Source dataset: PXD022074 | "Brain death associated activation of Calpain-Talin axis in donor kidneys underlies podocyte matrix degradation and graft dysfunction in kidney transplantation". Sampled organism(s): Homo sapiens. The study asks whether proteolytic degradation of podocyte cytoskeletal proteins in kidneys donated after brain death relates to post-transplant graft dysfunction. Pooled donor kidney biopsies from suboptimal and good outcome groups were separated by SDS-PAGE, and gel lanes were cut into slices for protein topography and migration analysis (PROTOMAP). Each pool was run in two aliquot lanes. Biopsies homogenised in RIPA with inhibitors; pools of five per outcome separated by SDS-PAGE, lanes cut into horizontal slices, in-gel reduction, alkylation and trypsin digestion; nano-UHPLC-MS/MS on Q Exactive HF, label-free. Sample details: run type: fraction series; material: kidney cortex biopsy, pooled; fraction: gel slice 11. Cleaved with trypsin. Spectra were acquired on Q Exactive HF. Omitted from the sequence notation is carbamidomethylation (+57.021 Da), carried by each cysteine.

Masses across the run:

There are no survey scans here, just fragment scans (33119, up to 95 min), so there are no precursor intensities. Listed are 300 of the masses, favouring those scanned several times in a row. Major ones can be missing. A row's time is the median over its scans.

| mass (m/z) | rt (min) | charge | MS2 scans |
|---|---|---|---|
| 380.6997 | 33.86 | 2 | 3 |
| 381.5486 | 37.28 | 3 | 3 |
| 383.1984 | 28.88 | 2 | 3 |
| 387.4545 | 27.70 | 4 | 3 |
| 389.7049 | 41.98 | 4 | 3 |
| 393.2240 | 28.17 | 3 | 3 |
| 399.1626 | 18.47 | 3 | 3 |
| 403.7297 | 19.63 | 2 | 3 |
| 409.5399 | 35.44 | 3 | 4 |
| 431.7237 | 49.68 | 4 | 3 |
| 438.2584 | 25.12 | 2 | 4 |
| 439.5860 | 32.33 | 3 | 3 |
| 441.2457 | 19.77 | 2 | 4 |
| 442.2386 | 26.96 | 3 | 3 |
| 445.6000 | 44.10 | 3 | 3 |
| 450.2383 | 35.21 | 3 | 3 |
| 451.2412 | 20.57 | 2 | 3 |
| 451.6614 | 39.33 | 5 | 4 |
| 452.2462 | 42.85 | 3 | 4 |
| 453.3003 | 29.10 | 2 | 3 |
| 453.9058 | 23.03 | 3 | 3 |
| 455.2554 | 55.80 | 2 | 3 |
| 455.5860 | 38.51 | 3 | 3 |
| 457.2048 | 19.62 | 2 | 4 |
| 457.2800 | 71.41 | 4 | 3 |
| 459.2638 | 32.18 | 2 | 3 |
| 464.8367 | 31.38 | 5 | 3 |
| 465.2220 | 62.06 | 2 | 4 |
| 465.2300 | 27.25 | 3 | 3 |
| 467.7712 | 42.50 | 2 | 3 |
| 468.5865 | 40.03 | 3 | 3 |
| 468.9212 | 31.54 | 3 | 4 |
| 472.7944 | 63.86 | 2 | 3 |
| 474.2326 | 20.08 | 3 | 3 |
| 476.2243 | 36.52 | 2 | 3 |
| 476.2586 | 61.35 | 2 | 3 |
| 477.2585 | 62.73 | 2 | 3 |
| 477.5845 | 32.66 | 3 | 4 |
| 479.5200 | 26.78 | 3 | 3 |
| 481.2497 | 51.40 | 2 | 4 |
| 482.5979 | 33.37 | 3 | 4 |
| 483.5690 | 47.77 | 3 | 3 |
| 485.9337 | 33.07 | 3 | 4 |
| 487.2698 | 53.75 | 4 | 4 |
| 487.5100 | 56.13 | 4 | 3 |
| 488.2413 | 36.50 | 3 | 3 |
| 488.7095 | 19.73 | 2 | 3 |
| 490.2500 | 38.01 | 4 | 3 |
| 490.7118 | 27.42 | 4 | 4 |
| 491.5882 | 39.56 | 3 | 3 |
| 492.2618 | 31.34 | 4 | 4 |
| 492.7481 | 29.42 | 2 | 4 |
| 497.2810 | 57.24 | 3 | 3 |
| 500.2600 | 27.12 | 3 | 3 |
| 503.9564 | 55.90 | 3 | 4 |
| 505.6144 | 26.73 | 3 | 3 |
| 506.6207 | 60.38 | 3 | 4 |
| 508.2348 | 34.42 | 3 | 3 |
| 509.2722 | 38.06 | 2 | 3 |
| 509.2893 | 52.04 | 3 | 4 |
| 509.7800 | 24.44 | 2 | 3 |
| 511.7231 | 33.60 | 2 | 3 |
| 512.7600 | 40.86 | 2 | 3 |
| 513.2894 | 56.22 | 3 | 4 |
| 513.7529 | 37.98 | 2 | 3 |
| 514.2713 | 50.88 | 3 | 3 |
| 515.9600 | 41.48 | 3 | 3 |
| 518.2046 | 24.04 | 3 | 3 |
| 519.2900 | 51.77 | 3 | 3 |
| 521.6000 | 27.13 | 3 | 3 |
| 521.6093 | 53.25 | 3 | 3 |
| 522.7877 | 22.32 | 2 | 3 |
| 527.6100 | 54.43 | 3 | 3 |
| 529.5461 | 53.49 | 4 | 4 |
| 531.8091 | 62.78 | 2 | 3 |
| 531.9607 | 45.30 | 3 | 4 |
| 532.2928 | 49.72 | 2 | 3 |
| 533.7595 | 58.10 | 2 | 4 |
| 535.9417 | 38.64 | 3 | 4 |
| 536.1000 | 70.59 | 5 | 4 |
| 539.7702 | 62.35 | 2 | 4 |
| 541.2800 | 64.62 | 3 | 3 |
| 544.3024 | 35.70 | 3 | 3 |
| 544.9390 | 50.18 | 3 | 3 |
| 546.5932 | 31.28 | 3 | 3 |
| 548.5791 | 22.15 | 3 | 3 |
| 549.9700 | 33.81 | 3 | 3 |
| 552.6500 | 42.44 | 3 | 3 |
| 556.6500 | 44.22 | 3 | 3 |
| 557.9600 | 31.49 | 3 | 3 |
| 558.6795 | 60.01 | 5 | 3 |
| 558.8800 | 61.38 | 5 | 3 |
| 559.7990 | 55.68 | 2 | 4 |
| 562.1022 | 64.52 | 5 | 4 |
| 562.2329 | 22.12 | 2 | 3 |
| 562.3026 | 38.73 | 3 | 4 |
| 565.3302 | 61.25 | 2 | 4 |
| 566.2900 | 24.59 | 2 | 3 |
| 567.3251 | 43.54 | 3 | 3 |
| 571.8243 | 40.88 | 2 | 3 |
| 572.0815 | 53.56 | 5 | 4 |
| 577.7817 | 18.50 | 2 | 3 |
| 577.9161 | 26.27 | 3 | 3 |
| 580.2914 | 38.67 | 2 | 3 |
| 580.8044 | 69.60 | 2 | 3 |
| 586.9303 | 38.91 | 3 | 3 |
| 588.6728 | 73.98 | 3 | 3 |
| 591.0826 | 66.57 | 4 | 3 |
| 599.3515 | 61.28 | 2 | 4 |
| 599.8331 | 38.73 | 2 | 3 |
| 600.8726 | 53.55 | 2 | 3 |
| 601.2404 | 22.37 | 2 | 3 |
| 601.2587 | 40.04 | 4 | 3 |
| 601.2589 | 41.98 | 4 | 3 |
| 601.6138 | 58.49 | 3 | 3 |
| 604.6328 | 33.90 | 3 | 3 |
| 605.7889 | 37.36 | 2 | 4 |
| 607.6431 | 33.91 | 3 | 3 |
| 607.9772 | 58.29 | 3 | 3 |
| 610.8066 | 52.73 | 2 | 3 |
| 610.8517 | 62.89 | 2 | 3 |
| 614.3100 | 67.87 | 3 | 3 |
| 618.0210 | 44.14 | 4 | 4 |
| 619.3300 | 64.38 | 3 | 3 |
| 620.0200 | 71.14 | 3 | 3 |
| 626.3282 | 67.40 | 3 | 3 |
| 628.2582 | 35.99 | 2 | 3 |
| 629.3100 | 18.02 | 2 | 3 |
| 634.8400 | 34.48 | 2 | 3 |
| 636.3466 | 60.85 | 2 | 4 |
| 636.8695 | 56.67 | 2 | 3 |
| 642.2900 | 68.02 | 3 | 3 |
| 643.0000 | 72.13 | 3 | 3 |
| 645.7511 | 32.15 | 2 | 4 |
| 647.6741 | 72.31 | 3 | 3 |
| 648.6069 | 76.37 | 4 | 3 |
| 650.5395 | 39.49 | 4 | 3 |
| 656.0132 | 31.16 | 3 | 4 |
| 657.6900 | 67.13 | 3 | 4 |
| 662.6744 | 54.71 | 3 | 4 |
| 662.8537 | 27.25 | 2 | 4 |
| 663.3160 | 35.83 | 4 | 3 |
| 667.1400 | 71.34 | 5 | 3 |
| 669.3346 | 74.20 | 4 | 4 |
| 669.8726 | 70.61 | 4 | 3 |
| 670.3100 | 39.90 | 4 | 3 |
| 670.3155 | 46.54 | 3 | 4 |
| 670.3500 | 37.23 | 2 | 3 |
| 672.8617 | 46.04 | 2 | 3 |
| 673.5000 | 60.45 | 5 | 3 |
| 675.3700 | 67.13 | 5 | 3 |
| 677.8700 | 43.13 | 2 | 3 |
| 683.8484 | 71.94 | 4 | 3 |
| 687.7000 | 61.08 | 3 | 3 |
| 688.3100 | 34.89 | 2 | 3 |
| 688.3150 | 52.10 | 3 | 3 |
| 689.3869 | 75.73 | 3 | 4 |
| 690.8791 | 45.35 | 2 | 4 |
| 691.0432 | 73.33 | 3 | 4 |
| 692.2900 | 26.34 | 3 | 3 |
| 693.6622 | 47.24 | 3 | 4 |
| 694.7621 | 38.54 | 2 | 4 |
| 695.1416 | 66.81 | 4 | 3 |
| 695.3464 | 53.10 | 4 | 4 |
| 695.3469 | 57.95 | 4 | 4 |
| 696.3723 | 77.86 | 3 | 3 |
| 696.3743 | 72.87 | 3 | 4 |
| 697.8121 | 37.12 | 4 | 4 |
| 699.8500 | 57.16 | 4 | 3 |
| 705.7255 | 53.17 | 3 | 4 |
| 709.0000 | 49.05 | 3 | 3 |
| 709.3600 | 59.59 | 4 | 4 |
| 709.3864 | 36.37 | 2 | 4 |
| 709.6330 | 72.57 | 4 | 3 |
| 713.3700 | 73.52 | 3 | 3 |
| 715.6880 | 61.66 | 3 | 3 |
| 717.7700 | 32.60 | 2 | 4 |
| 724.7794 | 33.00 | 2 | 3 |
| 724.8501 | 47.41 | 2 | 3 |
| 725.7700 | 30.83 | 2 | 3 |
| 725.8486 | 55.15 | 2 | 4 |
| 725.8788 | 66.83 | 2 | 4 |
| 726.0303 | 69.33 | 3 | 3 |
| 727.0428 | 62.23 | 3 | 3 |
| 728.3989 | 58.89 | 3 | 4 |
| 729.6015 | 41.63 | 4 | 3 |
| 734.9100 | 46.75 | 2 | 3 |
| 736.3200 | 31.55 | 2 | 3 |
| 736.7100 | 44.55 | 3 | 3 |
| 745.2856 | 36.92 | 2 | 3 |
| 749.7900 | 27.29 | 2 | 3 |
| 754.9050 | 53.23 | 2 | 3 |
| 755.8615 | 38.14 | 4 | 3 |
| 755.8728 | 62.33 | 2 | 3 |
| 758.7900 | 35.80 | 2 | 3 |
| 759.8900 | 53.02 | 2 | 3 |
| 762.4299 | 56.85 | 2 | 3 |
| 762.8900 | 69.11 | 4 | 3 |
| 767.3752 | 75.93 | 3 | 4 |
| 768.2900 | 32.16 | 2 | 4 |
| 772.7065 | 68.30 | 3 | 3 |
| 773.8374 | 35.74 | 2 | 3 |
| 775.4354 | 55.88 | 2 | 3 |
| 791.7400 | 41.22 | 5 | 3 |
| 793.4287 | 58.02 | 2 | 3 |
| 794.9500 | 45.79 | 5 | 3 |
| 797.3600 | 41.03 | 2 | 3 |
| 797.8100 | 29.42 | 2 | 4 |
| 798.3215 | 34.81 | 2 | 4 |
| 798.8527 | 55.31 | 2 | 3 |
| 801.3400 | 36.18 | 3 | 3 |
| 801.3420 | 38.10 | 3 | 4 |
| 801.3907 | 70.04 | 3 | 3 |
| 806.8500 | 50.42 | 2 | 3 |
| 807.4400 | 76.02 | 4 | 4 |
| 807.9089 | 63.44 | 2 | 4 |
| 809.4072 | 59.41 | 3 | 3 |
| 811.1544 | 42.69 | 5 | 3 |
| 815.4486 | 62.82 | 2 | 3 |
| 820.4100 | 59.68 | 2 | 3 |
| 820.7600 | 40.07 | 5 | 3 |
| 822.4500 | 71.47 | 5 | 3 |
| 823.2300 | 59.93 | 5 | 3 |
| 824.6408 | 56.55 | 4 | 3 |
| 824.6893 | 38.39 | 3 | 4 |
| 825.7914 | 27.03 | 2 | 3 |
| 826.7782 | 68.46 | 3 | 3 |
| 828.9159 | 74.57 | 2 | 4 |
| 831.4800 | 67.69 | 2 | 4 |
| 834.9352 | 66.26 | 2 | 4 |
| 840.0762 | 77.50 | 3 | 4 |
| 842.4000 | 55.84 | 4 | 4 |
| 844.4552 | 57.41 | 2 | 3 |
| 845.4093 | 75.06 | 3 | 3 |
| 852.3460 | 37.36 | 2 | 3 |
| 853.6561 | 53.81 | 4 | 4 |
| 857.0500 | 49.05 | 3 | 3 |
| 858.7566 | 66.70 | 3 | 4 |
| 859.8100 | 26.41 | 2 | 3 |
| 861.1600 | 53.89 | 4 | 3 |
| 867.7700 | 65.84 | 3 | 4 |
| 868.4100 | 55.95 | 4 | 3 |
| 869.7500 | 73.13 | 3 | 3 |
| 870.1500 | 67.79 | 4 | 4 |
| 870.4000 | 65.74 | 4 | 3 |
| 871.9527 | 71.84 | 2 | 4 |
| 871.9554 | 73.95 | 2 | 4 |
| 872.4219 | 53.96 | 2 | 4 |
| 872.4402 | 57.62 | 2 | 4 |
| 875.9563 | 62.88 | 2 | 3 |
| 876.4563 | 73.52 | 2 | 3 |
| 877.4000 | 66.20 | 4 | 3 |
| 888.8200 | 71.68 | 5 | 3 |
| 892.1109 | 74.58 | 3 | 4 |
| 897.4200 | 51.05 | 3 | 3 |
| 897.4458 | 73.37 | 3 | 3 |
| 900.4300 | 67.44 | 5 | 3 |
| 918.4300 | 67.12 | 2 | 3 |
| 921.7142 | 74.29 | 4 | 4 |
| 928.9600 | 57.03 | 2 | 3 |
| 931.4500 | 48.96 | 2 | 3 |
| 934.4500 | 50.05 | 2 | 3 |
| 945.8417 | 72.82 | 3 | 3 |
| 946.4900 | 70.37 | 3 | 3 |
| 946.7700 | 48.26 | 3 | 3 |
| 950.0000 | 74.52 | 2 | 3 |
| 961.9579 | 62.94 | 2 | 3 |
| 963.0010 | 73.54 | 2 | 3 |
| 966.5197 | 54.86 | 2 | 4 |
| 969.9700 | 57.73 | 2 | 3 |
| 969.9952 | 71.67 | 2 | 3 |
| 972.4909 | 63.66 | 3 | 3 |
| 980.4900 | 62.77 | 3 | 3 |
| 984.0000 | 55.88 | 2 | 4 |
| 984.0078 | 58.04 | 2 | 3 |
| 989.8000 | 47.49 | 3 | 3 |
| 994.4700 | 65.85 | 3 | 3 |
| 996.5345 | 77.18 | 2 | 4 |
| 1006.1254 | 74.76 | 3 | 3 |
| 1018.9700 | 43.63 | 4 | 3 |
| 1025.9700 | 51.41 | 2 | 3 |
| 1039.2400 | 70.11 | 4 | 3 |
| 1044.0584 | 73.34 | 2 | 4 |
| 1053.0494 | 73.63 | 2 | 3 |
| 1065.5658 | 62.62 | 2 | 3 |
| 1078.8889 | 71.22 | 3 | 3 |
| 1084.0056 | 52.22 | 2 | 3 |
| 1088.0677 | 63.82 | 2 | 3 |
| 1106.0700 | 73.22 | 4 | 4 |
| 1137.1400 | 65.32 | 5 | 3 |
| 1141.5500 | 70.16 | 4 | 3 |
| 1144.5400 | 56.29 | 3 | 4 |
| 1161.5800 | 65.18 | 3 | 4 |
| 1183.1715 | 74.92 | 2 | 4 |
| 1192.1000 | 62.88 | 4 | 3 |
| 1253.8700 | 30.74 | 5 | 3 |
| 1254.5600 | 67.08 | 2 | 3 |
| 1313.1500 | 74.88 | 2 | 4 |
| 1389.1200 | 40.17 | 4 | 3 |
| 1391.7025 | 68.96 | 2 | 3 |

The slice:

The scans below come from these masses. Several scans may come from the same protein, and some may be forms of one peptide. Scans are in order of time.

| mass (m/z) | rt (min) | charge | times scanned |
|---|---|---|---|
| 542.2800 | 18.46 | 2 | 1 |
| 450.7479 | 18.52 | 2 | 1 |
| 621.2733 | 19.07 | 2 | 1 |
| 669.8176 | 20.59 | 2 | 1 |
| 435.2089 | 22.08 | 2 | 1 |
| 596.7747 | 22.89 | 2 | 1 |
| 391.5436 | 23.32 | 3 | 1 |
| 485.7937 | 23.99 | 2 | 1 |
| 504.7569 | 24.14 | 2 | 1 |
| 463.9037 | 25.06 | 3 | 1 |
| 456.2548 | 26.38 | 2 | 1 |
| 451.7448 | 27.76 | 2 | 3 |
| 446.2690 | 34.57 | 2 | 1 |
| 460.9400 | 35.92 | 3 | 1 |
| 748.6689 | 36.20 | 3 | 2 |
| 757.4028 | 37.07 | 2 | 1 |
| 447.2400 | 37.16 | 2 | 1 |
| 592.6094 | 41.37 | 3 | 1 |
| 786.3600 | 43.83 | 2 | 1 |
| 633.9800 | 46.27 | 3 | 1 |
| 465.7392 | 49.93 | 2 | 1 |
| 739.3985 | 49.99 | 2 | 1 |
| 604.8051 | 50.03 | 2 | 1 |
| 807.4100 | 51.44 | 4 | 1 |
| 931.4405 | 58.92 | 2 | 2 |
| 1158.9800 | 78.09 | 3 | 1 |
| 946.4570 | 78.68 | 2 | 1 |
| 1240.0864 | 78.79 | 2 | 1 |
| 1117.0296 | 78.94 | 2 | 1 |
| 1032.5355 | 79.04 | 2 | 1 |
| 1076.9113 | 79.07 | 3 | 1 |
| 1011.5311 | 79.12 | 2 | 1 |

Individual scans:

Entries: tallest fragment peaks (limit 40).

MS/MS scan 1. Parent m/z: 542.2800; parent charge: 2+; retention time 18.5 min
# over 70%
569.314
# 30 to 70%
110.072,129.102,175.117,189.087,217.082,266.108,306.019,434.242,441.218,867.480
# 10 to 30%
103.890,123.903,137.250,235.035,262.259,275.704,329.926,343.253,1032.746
Fragment annotation: 175.117 -> y1 +R | 441.218 -> y3 +HE | 569.314 -> y4 +K | 867.480 -> y7 +ANI | 434.242 -> y7²⁺ | 217.082 -> b2 +SE | 189.087 -> a2 | 110.072 -> imm. H
Candidate: SEANIKHER
Confidence: firm
From: Endonuclease/exonuclease/phosphatase family domain-containing protein 1 (EEPD1, Q7L9B9)

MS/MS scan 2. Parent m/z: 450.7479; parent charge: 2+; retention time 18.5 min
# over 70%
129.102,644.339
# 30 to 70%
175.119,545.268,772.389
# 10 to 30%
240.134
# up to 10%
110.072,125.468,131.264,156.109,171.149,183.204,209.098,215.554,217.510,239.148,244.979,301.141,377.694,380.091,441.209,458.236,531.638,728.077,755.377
Fragment annotation: 175.119 -> y1 +R | 458.236 -> y4 +GPE | 545.268 -> y5 +S | 644.339 -> y6 +V | 772.389 -> y7 +Q | 441.209 -> y4-NH3 | 377.694 -> y7-H2O²⁺ | 239.148 -> b2-H2O | 240.134 -> b2-NH3
Candidate: KQVSGPER
Confidence: firm
From: Alpha-crystallin B chain (CRYAB, P02511)

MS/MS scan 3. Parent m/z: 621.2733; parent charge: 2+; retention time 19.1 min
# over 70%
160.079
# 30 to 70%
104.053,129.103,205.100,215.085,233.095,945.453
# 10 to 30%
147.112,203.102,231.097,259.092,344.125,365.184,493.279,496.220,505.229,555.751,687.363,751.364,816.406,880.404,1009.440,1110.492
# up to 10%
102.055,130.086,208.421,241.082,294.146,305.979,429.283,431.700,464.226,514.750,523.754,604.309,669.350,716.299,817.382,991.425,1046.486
Fragment annotation: 147.112 -> y1 +K | 294.146 -> y2 +M(+15.99) | 365.184 -> y3 +A | 493.279 -> y4 +K | 751.364 -> y6 +EE | 880.404 -> y7 +E | 1009.440 -> y8 +E | 505.229 -> y8²⁺ | 1110.492 -> y9 +T | 555.751 -> y9²⁺ | 233.095 -> b2 +MT | 129.103 -> y1-H2O | 130.086 -> y1-NH3 | 429.283 -> y4-CH4SO | 604.309 -> y5-H2O | 687.363 -> y6-CH4SO | 816.406 -> y7-CH4SO | 431.700 -> y7-H2O²⁺ | 945.453 -> y8-CH4SO | 991.425 -> y8-H2O | 496.220 -> y8-H2O²⁺ | 523.754 -> y9-CH4SO²⁺ | 215.085 -> b2-H2O | 344.125 -> b3-H2O | 205.100 -> a2 | 203.102 -> int(TE-CO) | 231.097 -> int(TE) | 241.082 -> int(EE-H2O) | 259.092 -> int(EE) | 102.055 -> imm. E | 104.053 -> imm. M
Candidate: MTEEEEKAM(+15.99)K
Confidence: firm
From: Sodium/glucose cotransporter 1 (SLC5A1, P13866)

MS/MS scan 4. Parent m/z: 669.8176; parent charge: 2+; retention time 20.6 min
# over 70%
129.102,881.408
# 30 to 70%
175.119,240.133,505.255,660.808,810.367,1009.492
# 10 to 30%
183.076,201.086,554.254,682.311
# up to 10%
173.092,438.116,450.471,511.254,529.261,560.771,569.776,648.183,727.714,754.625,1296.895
Fragment annotation: 175.119 -> y1 +R | 554.254 -> y4 +SYE | 682.311 -> y5 +Q | 810.367 -> y6 +Q | 881.408 -> y7 +A | 1009.492 -> y8 +K | 505.255 -> y8²⁺ | 569.776 -> y9²⁺ +E | 201.086 -> b2 +EA | 529.261 -> b5 +EKA | 560.771 -> y9-H2O²⁺ | 183.076 -> b2-H2O | 511.254 -> b5-H2O | 173.092 -> a2 | 660.808 -> p-H2O²⁺
Candidate: EAEKAQQSYER
Confidence: firm
From: Formin-binding protein 1-like (FNBP1L, Q5T0N5)

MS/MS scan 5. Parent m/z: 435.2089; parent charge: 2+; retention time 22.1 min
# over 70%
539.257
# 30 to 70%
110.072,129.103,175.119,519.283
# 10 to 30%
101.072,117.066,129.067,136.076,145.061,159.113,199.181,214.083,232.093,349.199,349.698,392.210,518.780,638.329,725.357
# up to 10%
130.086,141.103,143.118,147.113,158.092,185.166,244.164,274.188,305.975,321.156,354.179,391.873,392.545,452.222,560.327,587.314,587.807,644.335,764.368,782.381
Fragment annotation: 175.119 -> y1 +R | 452.222 -> y3 +NY | 539.257 -> y4 +S | 638.329 -> y5 +V | 725.357 -> y6 +S | 782.381 -> y7 +G | 145.061 -> b2 +SG | 232.093 -> b3 +S | 158.092 -> y1-NH3 | 321.156 -> y2-NH3 | 354.179 -> y6-H2O²⁺ | 764.368 -> y7-H2O | 214.083 -> b3-H2O | 117.066 -> a2 | 136.076 -> imm. Y
Candidate: SGSVSNYR
Confidence: firm
From: 5'-AMP-activated protein kinase catalytic subunit alpha-1 (PRKAA1, Q13131)

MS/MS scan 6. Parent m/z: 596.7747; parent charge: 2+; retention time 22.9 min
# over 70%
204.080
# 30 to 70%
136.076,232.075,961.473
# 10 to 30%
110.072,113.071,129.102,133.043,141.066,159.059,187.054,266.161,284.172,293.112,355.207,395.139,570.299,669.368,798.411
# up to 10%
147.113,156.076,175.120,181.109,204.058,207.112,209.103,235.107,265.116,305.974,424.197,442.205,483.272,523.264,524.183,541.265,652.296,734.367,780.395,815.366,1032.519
Fragment annotation: 147.113 -> y1 +K | 284.172 -> y2 +H | 355.207 -> y3 +A | 483.272 -> y4 +Q | 570.299 -> y5 +S | 669.368 -> y6 +V | 798.411 -> y7 +E | 961.473 -> y8 +Y | 1032.519 -> y9 +A | 232.075 -> b2 +CA | 395.139 -> b3 +Y | 524.183 -> b4 +E | 129.102 -> y1-H2O | 266.161 -> y2-H2O | 780.395 -> y7-H2O | 133.043 -> a1 | 204.080 -> a2 | 181.109 -> int(AH-CO) | 207.112 -> int(AY-CO) | 209.103 -> int(AH) | 235.107 -> int(AY) | 265.116 -> int(YE-CO) | 293.112 -> int(YE) | 424.197 -> int(SQAH) | 110.072 -> imm. H | 136.076 -> imm. Y
Candidate: CAYEVSQAHK
Confidence: firm
From: Syntaxin-binding protein 3 (STXBP3, O00186)

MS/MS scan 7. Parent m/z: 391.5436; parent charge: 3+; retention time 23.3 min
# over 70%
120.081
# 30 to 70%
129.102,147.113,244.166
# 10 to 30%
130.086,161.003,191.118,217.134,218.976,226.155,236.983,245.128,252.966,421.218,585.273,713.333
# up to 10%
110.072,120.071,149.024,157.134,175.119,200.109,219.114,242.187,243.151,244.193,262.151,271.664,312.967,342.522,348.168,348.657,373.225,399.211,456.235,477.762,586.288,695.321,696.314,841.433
Fragment annotation: 175.119 -> y1 +R | 262.151 -> y2 +S | 399.211 -> y3 +H | 200.109 -> y3²⁺ | 456.235 -> y4 +G | 585.273 -> y5 +E | 713.333 -> y6 +Q | 841.433 -> y7 +K | 421.218 -> y7²⁺ | 477.762 -> y8²⁺ +L | 342.522 -> y9³⁺ +A | 219.114 -> b2 +FA | 245.128 -> y2-NH3 | 695.321 -> y6-H2O | 696.314 -> y6-NH3 | 348.168 -> y6-H2O²⁺ | 348.657 -> y6-NH3²⁺ | 191.118 -> a2 | 242.187 -> int(LK) | 110.072 -> imm. H | 120.081 -> imm. F
Candidate: FALKQEGHSR
Confidence: firm
From: Myotubularin (MTM1, Q13496)

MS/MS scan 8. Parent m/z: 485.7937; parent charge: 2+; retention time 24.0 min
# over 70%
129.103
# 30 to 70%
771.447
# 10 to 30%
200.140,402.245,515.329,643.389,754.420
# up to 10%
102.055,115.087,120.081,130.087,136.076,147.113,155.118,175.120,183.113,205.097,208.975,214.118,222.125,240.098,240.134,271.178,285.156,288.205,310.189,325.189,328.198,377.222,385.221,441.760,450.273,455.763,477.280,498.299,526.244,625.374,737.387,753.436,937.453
Fragment annotation: 175.120 -> y1 +R | 288.205 -> y2 +L | 402.245 -> y3 +N | 515.329 -> y4 +L | 643.389 -> y5 +Q | 771.447 -> y6 +Q | 450.273 -> y7²⁺ +K | 200.140 -> b2 +AK | 328.198 -> b3 +Q | 271.178 -> y2-NH3 | 385.221 -> y3-NH3 | 498.299 -> y4-NH3 | 754.420 -> y6-NH3 | 441.760 -> y7-NH3²⁺ | 183.113 -> b2-NH3 | 310.189 -> b3-H2O | 477.280 -> p-NH3²⁺
Candidate: AKQQLNLR
Confidence: firm
From: Formin-binding protein 1-like (FNBP1L, Q5T0N5)

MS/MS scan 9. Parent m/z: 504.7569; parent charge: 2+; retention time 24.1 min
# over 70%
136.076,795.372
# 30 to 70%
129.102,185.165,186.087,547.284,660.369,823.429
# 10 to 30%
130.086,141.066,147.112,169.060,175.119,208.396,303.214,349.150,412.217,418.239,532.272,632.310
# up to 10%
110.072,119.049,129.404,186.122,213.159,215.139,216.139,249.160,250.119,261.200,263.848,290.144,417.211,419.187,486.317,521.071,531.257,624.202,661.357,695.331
Fragment annotation: 147.112 -> y1 +K | 303.214 -> y2 +R | 418.239 -> y3 +D | 547.284 -> y4 +E | 660.369 -> y5 +L | 823.429 -> y6 +Y | 412.217 -> y6²⁺ | 186.087 -> b2 +AN | 349.150 -> b3 +Y | 129.102 -> y1-H2O | 130.086 -> y1-NH3 | 169.060 -> b2-NH3 | 136.076 -> imm. Y
Candidate: ANYLEDRK
Confidence: firm
From: Syntaxin-binding protein 3 (STXBP3, O00186)

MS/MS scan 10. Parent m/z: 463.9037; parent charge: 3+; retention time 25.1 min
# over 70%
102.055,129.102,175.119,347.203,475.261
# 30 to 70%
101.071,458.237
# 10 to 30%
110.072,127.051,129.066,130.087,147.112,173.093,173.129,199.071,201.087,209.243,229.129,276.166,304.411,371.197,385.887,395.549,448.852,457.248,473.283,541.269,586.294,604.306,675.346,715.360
Fragment annotation: 175.119 -> y1 +R | 276.166 -> y2 +T | 347.203 -> y3 +A | 475.261 -> y4 +Q | 604.306 -> y5 +E | 675.346 -> y6 +A | 715.360 -> b6 | 457.248 -> y4-H2O | 229.129 -> y4-H2O²⁺ | 586.294 -> y5-H2O | 173.093 -> int(AT) | 201.087 -> int(EA) | 101.071 -> imm. Q | 102.055 -> imm. E
Candidate: KQELSEAEQATR
Confidence: firm
From: Complement C3 (C3, P01024)

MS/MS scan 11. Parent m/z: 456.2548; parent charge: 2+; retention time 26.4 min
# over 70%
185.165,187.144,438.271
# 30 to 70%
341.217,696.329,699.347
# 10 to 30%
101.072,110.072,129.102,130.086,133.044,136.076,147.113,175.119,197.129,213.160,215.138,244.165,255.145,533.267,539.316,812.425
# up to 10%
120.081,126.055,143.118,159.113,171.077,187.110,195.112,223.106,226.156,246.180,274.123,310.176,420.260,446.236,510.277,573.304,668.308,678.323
Fragment annotation: 147.113 -> y1 +K | 244.165 -> y2 +P | 341.217 -> y3 +P | 438.271 -> y4 +P | 539.316 -> y5 +T | 699.347 -> y6 +C | 812.425 -> y7 +L | 213.160 -> b2 +VL | 129.102 -> y1-H2O | 130.086 -> y1-NH3 | 226.156 -> y2-H2O | 420.260 -> y4-H2O | 185.165 -> a2 | 195.112 -> int(PP) | 274.123 -> int(LC) | 133.044 -> imm. C(cam)
Candidate: VLCTPPPK
Confidence: firm
From: Membrane cofactor protein (CD46, P15529)

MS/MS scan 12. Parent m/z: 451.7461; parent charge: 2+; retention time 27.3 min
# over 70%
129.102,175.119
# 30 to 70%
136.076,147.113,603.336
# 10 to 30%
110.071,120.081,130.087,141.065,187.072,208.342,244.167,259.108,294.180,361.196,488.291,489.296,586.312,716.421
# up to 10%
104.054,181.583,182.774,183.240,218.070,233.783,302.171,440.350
Fragment annotation: 175.119 -> y1 +R | 361.196 -> y2 +W | 489.296 -> y3 +K | 603.336 -> y4 +N | 302.171 -> y4²⁺ | 716.421 -> y5 +I | 187.072 -> b2 +AD | 586.312 -> y4-NH3
Candidate: ADINKWR
Confidence: firm
From: 5'-nucleotidase (NT5E, P21589)

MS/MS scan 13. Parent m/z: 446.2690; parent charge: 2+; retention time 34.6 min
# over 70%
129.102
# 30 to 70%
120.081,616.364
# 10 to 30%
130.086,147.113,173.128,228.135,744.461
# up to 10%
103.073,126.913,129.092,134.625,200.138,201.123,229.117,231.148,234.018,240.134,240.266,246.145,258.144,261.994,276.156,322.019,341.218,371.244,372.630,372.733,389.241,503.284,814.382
Fragment annotation: 147.113 -> y1 +K | 276.156 -> y2 +E | 389.241 -> y3 +I | 503.284 -> y4 +N | 616.364 -> y5 +L | 744.461 -> y6 +K | 372.733 -> y6²⁺ | 129.102 -> y1-H2O | 130.086 -> y1-NH3 | 258.144 -> y2-H2O | 371.244 -> b3-H2O | 200.138 -> int(LN-CO) | 228.135 -> int(LN) | 341.218 -> int(LNI) | 120.081 -> imm. F
Candidate: FKLNIEK
Confidence: firm
From: Syntaxin-binding protein 3 (STXBP3, O00186)

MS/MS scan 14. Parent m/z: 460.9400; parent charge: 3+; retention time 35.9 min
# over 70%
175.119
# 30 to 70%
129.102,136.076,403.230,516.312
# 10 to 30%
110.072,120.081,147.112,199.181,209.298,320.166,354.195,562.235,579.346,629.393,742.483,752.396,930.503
Fragment annotation: 175.119 -> y1 +R | 403.230 -> y3 +ID | 516.312 -> y4 +I | 629.393 -> y5 +L | 742.483 -> y6 +L | 320.166 -> b6²⁺ | 752.396 -> b7 +L | 110.072 -> imm. H
Candidate: GKTHSQLLIIDR
Confidence: good
From: Syntaxin-binding protein 3 (STXBP3, O00186)

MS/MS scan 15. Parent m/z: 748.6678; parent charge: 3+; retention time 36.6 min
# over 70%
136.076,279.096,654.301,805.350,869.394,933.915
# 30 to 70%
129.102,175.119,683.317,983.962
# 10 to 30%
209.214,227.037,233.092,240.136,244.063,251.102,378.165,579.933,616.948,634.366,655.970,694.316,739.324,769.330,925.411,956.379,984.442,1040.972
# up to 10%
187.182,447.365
Fragment annotation: 175.119 -> y1 +R | 654.301 -> y5 | 769.330 -> y6 +N(+0.98) | 683.317 -> y11²⁺ | 805.350 -> y13²⁺ +DE | 869.394 -> y14²⁺ +K | 933.915 -> y15²⁺ +E | 655.970 -> y16³⁺ +V | 1040.972 -> y17²⁺ +D | 694.316 -> y17³⁺ | 279.096 -> b2 +YD | 378.165 -> b3 +V | 739.324 -> y12-NH3²⁺ | 925.411 -> y15-NH3²⁺ | 251.102 -> a2 | 136.076 -> imm. Y
Candidate: YDVEKDEPVRDEN(+0.98)GYCVR
Confidence: firm
From: Long-chain fatty acid transport protein 2 (SLC27A2, O14975)

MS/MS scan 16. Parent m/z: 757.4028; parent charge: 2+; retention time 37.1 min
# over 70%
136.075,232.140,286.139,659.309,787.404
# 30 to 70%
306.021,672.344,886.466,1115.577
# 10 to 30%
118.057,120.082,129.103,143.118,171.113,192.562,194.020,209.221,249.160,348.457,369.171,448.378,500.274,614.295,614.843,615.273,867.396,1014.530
Fragment annotation: 232.140 -> y2 +GR | 659.309 -> y7 | 787.404 -> y8 +K | 886.466 -> y9 +V | 1014.530 -> y10 +Q | 1115.577 -> y11 +T | 614.843 -> y12²⁺ +L | 672.344 -> y13²⁺ +D | 171.113 -> b2 +GI | 286.139 -> b3 +D | 500.274 -> b5 +LT | 143.118 -> a2
Candidate: GIDLTQVKGTGPDGR
Confidence: firm
From: Dihydrolipoyllysine-residue acetyltransferase component of pyruvate dehydrogenase complex, mitochondrial (DLAT, P10515)

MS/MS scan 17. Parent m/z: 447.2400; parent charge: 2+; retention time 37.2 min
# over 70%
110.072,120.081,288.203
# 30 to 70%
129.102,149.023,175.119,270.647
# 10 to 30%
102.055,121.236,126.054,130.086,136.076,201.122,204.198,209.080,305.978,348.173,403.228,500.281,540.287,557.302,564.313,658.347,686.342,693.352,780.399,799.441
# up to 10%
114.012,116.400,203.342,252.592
Fragment annotation: 175.119 -> y1 +R | 564.313 -> y4 +IFE | 693.352 -> y5 +E | 201.122 -> b2 +VT | 102.055 -> imm. E | 120.081 -> imm. F
Candidate: VTEIFER
Confidence: tentative
Alternatives: TVEEFLR, speculative; VTFEELR, speculative
The fragments do not clearly separate these candidates.
From: TBC1 domain family member 22A (TBC1D22A, Q8WUA7), if the peptide is right

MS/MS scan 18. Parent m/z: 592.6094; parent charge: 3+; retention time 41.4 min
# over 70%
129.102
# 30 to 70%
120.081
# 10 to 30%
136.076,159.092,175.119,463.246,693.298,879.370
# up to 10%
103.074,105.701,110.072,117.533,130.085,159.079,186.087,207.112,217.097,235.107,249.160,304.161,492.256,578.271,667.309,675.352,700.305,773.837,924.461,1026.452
Fragment annotation: 463.246 -> y3 +CRK | 578.271 -> y4 +D | 693.298 -> y5 +D | 879.370 -> y6 +W | 1026.452 -> y7 +F | 700.305 -> y11²⁺ | 773.837 -> y12²⁺ +F | 129.102 -> y1-H2O | 130.085 -> y1-NH3 | 207.112 -> int(FS-CO) | 217.097 -> int(FS-H2O) | 235.107 -> int(FS) | 120.081 -> imm. F | 159.092 -> imm. W
Candidate: TKFSASQFWDDCRK
Confidence: firm
From: Long-chain fatty acid transport protein 2 (SLC27A2, O14975)

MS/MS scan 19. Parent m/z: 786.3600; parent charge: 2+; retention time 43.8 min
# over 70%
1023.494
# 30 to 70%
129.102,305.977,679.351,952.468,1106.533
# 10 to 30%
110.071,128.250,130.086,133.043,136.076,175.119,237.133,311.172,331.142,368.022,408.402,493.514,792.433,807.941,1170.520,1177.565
Fragment annotation: 175.119 -> y1 +R | 679.351 -> y5 | 792.433 -> y6 +L | 952.468 -> y7 +C | 1023.494 -> y8 +A | 1170.520 -> y9 +M(+15.99) | 331.142 -> b3 +LGC | 1106.533 -> y9-CH4SO | 133.043 -> imm. C(cam) | 136.076 -> imm. Y
Candidate: LGCAM(+15.99)ACLNYNIR
Confidence: firm
From: Long-chain fatty acid transport protein 2 (SLC27A2, O14975)

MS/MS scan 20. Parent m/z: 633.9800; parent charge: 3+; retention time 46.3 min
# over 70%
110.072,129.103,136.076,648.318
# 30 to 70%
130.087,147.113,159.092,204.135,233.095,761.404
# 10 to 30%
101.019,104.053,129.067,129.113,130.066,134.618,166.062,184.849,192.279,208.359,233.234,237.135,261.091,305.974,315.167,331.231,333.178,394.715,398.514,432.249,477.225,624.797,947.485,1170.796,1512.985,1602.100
Fragment annotation: 147.113 -> y1 +K | 204.135 -> y2 +G | 333.178 -> y3 +E | 432.249 -> y4 +V | 648.318 -> y6 +SE | 761.404 -> y7 +L | 947.485 -> y8 +W | 261.091 -> b2 +ME | 477.225 -> b8²⁺ | 129.103 -> y1-H2O | 130.087 -> y1-NH3 | 315.167 -> y3-H2O | 233.095 -> a2 | 104.053 -> imm. M | 110.072 -> imm. H | 159.092 -> imm. W
Candidate: MEIHKNEAWLSEVEGK
Confidence: firm
From: Formin-binding protein 1-like (FNBP1L, Q5T0N5)

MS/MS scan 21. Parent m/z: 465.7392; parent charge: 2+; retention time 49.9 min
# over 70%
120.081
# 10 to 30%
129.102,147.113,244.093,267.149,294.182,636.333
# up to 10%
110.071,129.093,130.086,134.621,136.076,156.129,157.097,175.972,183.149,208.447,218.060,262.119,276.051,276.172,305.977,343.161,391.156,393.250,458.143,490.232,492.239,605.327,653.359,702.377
Fragment annotation: 147.113 -> y1 +K | 294.182 -> y2 +F | 393.250 -> y3 +V | 636.333 -> y5 +NE | 129.102 -> y1-H2O | 130.086 -> y1-NH3 | 276.172 -> y2-H2O | 267.149 -> a2 | 244.093 -> int(NE) | 262.119 -> int(FN) | 343.161 -> int(NEV) | 490.232 -> int(FNEV) | 120.081 -> imm. F
Candidate: FFNEVFK
Confidence: fair

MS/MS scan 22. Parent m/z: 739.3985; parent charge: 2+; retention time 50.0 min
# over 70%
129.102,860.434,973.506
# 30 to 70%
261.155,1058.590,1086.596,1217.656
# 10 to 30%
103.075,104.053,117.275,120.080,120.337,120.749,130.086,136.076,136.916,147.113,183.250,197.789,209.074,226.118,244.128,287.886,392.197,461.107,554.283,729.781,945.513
Fragment annotation: 147.113 -> y1 +K | 261.155 -> y2 +N | 392.197 -> y3 +M | 860.434 -> b6 | 973.506 -> b7 +L | 1086.596 -> b8 +I | 1217.656 -> b9 +M | 129.102 -> y1-H2O | 130.086 -> y1-NH3 | 244.128 -> y2-NH3 | 945.513 -> a7 | 104.053 -> imm. M | 136.076 -> imm. Y
Candidate: IRYYTYLIMNK
Confidence: firm
From: Complement C3 (C3, P01024)

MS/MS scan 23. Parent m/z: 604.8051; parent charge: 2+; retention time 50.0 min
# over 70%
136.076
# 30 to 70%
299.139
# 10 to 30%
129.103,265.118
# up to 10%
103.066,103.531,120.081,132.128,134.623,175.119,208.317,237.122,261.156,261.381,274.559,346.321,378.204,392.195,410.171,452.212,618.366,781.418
Fragment annotation: 261.156 -> y2 +NK | 392.195 -> y3 +M | 618.366 -> y5 +LI | 781.418 -> y6 +Y | 129.103 -> y1-H2O | 410.171 -> b3-H2O | 299.139 -> a2 | 237.122 -> int(YT-CO) | 265.118 -> int(YT) | 378.204 -> int(TYL) | 136.076 -> imm. Y
Candidate: YYTYLIMNK
Confidence: good
From: Complement C3 (C3, P01024)

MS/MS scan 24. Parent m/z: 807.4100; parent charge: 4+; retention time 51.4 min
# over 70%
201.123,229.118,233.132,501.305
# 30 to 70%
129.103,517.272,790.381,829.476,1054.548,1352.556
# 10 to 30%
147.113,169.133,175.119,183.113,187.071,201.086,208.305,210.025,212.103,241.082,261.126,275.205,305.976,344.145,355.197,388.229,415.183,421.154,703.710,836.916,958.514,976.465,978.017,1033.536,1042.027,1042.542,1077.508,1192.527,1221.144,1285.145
Fragment annotation: 147.113 -> y1 +K | 275.205 -> y2 +K | 501.305 -> y4 +PE | 829.476 -> y7 +TQV | 958.514 -> y8 +E | 978.017 -> y17²⁺ | 229.118 -> b2 +ID | 1077.508 -> b19²⁺ | 129.103 -> y1-H2O | 1033.536 -> y18-NH3²⁺ | 201.123 -> a2 | 344.145 -> int(DLD) | 355.197 -> int(PKE) | 415.183 -> int(DLDA)
Candidate: IDLDAEEENIQEGPKETIEIETQVPEKK as its M+2 isotope
Confidence: tentative
Alternatives: IDLDAEEENIQ(+0.98)EGPKETIEIETQVPEKK as its M+1 isotope, speculative; IDLDAEEEN(+0.98)IQEGPKETIEIETQVPEKK as its M+1 isotope, speculative
The 1 Da shift has two readings: isotope or deamidation.
From: Sodium/glucose cotransporter 1 (SLC5A1, P13866)

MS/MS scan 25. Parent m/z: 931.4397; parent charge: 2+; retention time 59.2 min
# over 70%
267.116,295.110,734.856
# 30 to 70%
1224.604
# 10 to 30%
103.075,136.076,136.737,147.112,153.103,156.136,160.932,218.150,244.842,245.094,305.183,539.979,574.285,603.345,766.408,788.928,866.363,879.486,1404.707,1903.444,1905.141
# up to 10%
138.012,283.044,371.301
Fragment annotation: 147.112 -> y1 +K | 218.150 -> y2 +A | 305.183 -> y3 +S | 603.345 -> y6 +NAI | 766.408 -> y7 +Y | 879.486 -> y8 +I | 1224.604 -> y11 +TED | 734.856 -> y13²⁺ +PM(+15.99) | 295.110 -> b2 +MY | 1404.707 -> y13-CH4SO | 267.116 -> a2 | 245.094 -> int(PM(+15.99)) | 136.076 -> imm. Y
Candidate: MYVPM(+15.99)TEDIYNAISAK
Confidence: firm
From: Long-chain fatty acid transport protein 2 (SLC27A2, O14975)

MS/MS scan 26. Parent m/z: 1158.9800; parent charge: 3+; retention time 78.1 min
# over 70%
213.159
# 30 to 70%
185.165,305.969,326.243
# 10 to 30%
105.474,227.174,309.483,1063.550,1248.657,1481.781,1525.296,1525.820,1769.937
Fragment annotation: 1769.937 -> y15 | 1481.781 -> y26²⁺ | 1525.296 -> y27²⁺ +S | 213.159 -> b2 +VL | 326.243 -> b3 +L | 185.165 -> a2 | 227.174 -> int(LL)
Candidate: VLLVSPELQAAVEEILPSLKKDDVSIYYVSR as its M+1 isotope
Confidence: tentative
From: Long-chain fatty acid transport protein 2 (SLC27A2, O14975), if the peptide is right

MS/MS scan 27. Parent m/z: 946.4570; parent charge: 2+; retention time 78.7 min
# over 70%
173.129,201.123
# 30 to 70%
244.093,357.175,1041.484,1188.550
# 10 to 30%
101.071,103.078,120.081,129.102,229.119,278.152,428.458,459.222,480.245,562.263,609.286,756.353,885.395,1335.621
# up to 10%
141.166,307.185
Fragment annotation: 278.152 -> y2 +MK | 480.245 -> y4 +TT | 609.286 -> y5 +E | 756.353 -> y6 +F | 885.395 -> y7 +E | 1041.484 -> y9 +GV | 1188.550 -> y10 +F | 1335.621 -> y11 +F | 201.123 -> b2 +SL | 129.102 -> y1-H2O | 173.129 -> a2 | 244.093 -> int(DQ) | 357.175 -> int(IDQ) | 101.071 -> imm. Q | 120.081 -> imm. F
Candidate: SLIDQFFGVEFETTMK
Confidence: firm
From: Ubiquitin carboxyl-terminal hydrolase 14 (USP14, P54578)

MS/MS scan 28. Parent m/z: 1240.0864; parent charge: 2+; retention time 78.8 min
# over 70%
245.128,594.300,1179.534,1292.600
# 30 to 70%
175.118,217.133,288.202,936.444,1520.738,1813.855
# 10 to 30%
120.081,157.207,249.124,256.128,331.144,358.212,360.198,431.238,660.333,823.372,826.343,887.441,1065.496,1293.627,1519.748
Fragment annotation: 175.118 -> y1 +R | 360.198 -> y3 +GQ | 431.238 -> y4 +A | 594.300 -> y5 +Y | 823.372 -> y7 +ND | 936.444 -> y8 +L | 1065.496 -> y9 +E | 1179.534 -> y10 +N | 1292.600 -> y11 +L | 1519.748 -> y13 +NI | 1813.855 -> y15 +FF | 249.124 -> b2 +FT | 331.144 -> int(CVA) | 120.081 -> imm. F
Candidate: FTSCVAFFNILNELNDYAGQR
Confidence: firm
From: Formin-binding protein 1-like (FNBP1L, Q5T0N5)

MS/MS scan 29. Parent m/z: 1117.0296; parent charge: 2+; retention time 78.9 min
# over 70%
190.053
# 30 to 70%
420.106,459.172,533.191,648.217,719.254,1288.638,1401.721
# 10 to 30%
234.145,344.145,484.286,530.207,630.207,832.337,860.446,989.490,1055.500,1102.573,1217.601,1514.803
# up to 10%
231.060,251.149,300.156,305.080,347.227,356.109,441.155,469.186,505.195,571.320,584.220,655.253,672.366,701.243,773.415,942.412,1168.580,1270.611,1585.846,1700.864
Fragment annotation: 234.145 -> y2 +SK | 347.227 -> y3 +I | 484.286 -> y4 +H | 571.320 -> y5 +S | 672.366 -> y6 +T | 773.415 -> y7 +T | 860.446 -> y8 +S | 989.490 -> y9 +E | 1102.573 -> y10 +L | 1217.601 -> y11 +D | 1288.638 -> y12 +A | 1401.721 -> y13 +L | 1514.803 -> y14 +L | 1585.846 -> y15 +A | 1700.864 -> y16 +D | 190.053 -> b1 +(+42.01)-M(+15.99) | 305.080 -> b2 +D | 420.106 -> b3 +D | 533.191 -> b4 +L | 648.217 -> b5 +D | 719.254 -> b6 +A | 832.337 -> b7 +L | 356.109 -> b3-CH4SO | 584.220 -> b5-CH4SO | 630.207 -> b5-H2O | 655.253 -> b6-CH4SO | 701.243 -> b6-H2O | 505.195 -> a4 | 231.060 -> int(DD) | 251.149 -> int(HI) | 300.156 -> int(LDA) | 344.145 -> int(DDL) | 459.172 -> int(DDLD)
Candidate: (+42.01)-M(+15.99)DDLDALLADLESTTSHISK
Confidence: firm
From: Paxillin (PXN, P49023)

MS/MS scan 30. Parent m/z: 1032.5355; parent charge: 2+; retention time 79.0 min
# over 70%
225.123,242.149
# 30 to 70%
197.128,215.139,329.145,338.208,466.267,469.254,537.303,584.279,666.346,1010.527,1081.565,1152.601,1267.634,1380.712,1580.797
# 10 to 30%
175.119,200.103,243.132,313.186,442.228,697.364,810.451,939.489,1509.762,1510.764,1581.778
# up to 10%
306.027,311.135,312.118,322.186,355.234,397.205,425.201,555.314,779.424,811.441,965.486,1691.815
Fragment annotation: 175.119 -> y1 +R | 322.186 -> y2 +F | 469.254 -> y3 +F | 584.279 -> y4 +D | 697.364 -> y5 +I | 810.451 -> y6 +L | 939.489 -> y7 +E | 1010.527 -> y8 +A | 1081.565 -> y9 +A | 1152.601 -> y10 +A | 1267.634 -> y11 +D | 1380.712 -> y12 +I | 1509.762 -> y13 +E | 1580.797 -> y14 +A | 243.132 -> b2 +(+42.01)-TV | 555.314 -> b5 +IQA | 1691.815 -> y15-NH3 | 225.123 -> b2-H2O | 338.208 -> b3-H2O | 466.267 -> b4-H2O | 537.303 -> b5-H2O | 666.346 -> b6-H2O | 779.424 -> b7-H2O | 965.486 -> b9-H2O | 215.139 -> a2 | 200.103 -> int(QA) | 242.149 -> int(IQ) | 311.135 -> int(QAE-H2O) | 313.186 -> int(IQA) | 329.145 -> int(QAE) | 442.228 -> int(IQAE) | 1510.764 -> y13 13C
Candidate: (+42.01)-TVIQAEIDAAAELIDFFR
Confidence: speculative
From: Delta-1-pyrroline-5-carboxylate dehydrogenase, mitochondrial (ALDH4A1, P30038), if the peptide is right

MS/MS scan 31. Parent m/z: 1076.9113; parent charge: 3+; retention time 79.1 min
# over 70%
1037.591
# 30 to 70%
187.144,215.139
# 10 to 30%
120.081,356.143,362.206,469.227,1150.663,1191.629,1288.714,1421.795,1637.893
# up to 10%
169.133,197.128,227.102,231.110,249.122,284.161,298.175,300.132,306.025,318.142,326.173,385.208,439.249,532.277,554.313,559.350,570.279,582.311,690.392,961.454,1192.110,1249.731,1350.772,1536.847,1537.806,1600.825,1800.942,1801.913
Fragment annotation: 559.350 -> y5 | 690.392 -> y6 +M | 1037.591 -> y9 +PHL | 1150.663 -> y10 +I | 1249.731 -> y11 +V | 1350.772 -> y12 +T | 1421.795 -> y13 +A | 1536.847 -> y14 +D | 1637.893 -> y15 +T | 1800.942 -> y16 +Y | 1191.629 -> y21²⁺ | 215.139 -> b2 +TI | 362.206 -> b3 +F | 197.128 -> b2-H2O | 532.277 -> b5-H2O | 187.144 -> a2 | 227.102 -> int(PE) | 231.110 -> int(FT-H2O) | 249.122 -> int(FT) | 284.161 -> int(SPV) | 298.175 -> int(PVT) | 356.143 -> int(PEE) | 385.208 -> int(TSPV) | 469.227 -> int(PEEL) | 582.311 -> int(PEELL) | 120.081 -> imm. F
Candidate: TIFTSPVTPEELLYTDATVIPHLMALLSR
Confidence: good
From: Armadillo repeat-containing protein 8 (ARMC8, Q8IUR7)

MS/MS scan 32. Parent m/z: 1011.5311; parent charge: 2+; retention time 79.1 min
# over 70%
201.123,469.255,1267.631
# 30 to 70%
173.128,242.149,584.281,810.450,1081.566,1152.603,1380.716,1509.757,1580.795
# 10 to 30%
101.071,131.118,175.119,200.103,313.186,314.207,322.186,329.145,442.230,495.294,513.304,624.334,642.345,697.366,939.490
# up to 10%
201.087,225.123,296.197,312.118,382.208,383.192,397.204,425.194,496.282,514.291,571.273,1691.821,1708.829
Fragment annotation: 175.119 -> y1 +R | 322.186 -> y2 +F | 469.255 -> y3 +F | 584.281 -> y4 +D | 697.366 -> y5 +I | 810.450 -> y6 +L | 939.490 -> y7 +E | 1081.566 -> y9 +AA | 1152.603 -> y10 +A | 1267.631 -> y11 +D | 1380.716 -> y12 +I | 1509.757 -> y13 +E | 1580.795 -> y14 +A | 201.123 -> b2 +TV | 314.207 -> b3 +I | 513.304 -> b5 +QA | 642.345 -> b6 +E | 1691.821 -> y15-NH3 | 296.197 -> b3-H2O | 495.294 -> b5-H2O | 624.334 -> b6-H2O | 173.128 -> a2 | 200.103 -> int(QA) | 201.087 -> int(AE) | 242.149 -> int(IQ) | 313.186 -> int(IQA) | 329.145 -> int(QAE) | 442.230 -> int(IQAE) | 101.071 -> imm. Q
Candidate: TVIQAEIDAAAELIDFFR
Confidence: firm
From: Delta-1-pyrroline-5-carboxylate dehydrogenase, mitochondrial (ALDH4A1, P30038)

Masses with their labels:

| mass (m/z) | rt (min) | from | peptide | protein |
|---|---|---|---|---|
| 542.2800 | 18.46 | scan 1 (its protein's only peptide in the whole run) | SEANIKHER | EEPD1 (rests on one peptide) |
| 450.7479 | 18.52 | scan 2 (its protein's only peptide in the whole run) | KQVSGPER | CRYAB (rests on one peptide) |
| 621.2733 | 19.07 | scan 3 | MTEEEEKAM(+15.99)K | SLC5A1 |
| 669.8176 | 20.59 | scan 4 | EAEKAQQSYER | FNBP1L |
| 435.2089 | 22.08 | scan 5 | SGSVSNYR | PRKAA1 |
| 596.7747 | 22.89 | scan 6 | CAYEVSQAHK | STXBP3 |
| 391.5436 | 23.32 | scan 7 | FALKQEGHSR | MTM1 |
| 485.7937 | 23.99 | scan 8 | AKQQLNLR | FNBP1L |
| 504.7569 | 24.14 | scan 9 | ANYLEDRK | STXBP3 |
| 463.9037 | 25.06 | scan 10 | KQELSEAEQATR | C3 |
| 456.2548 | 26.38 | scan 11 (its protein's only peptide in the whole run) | VLCTPPPK | CD46 (rests on one peptide) |
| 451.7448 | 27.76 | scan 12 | ADINKWR | NT5E |
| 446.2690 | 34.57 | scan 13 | FKLNIEK | STXBP3 |
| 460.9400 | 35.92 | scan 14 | GKTHSQLLIIDR | STXBP3 |
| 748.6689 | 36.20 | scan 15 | YDVEKDEPVRDEN(+0.98)GYCVR | SLC27A2 |
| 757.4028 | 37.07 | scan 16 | GIDLTQVKGTGPDGR | DLAT |
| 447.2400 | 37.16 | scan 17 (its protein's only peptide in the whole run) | VTEIFER (only a guess) | TBC1D22A, if the peptide is right (rests on one peptide) |
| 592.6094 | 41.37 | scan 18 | TKFSASQFWDDCRK | SLC27A2 |
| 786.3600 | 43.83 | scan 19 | LGCAM(+15.99)ACLNYNIR | SLC27A2 |
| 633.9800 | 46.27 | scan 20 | MEIHKNEAWLSEVEGK | FNBP1L |
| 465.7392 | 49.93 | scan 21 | FFNEVFK (uncertain) | - |
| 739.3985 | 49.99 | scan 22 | IRYYTYLIMNK | C3 |
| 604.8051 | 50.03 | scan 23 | YYTYLIMNK | C3 |
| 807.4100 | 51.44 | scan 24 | IDLDAEEENIQEGPKETIEIETQVPEKK as its M+2 isotope (uncertain) | SLC5A1 |
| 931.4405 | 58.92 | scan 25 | MYVPM(+15.99)TEDIYNAISAK | SLC27A2 |
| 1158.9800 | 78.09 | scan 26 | VLLVSPELQAAVEEILPSLKKDDVSIYYVSR as its M+1 isotope (uncertain) | SLC27A2, if the peptide is right |
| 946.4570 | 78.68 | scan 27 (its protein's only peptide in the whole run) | SLIDQFFGVEFETTMK | USP14 (rests on one peptide) |
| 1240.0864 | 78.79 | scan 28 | FTSCVAFFNILNELNDYAGQR | FNBP1L |
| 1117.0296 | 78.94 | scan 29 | (+42.01)-M(+15.99)DDLDALLADLESTTSHISK | PXN |
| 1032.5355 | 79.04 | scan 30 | (+42.01)-TVIQAEIDAAAELIDFFR (only a guess) | ALDH4A1, if the peptide is right |
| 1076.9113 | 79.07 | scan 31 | TIFTSPVTPEELLYTDATVIPHLMALLSR | ARMC8 |
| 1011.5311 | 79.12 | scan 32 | TVIQAEIDAAAELIDFFR | ALDH4A1 |

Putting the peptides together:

- Scans 3 and 24: 2 peptides of Sodium/glucose cotransporter 1 (SLC5A1, P13866). These scans cover residues 571-598 and 620-629 of its 664 residues.
- Scans 4, 8, 20 and 28: 4 peptides of Formin-binding protein 1-like (FNBP1L, Q5T0N5). These scans cover residues 66-86, 146-156, 171-178 and 463-478 of its 605 residues.
- Scans 6, 9, 13 and 14: 4 peptides of Syntaxin-binding protein 3 (STXBP3, O00186). These scans cover residues 229-240, 358-364, 519-526 and 546-555 of its 592 residues.
- Scans 10, 22 and 23: 3 peptides of Complement C3 (C3, P01024). These scans cover residues 428-439 and 487-497 of its 1663 residues.
- Scans 15, 18, 19 and 25: 4 peptides of Long-chain fatty acid transport protein 2 (SLC27A2, O14975). These scans cover residues 127-139, 290-303, 399-416 and 601-616 of its 620 residues. Scan 26 may belong here too.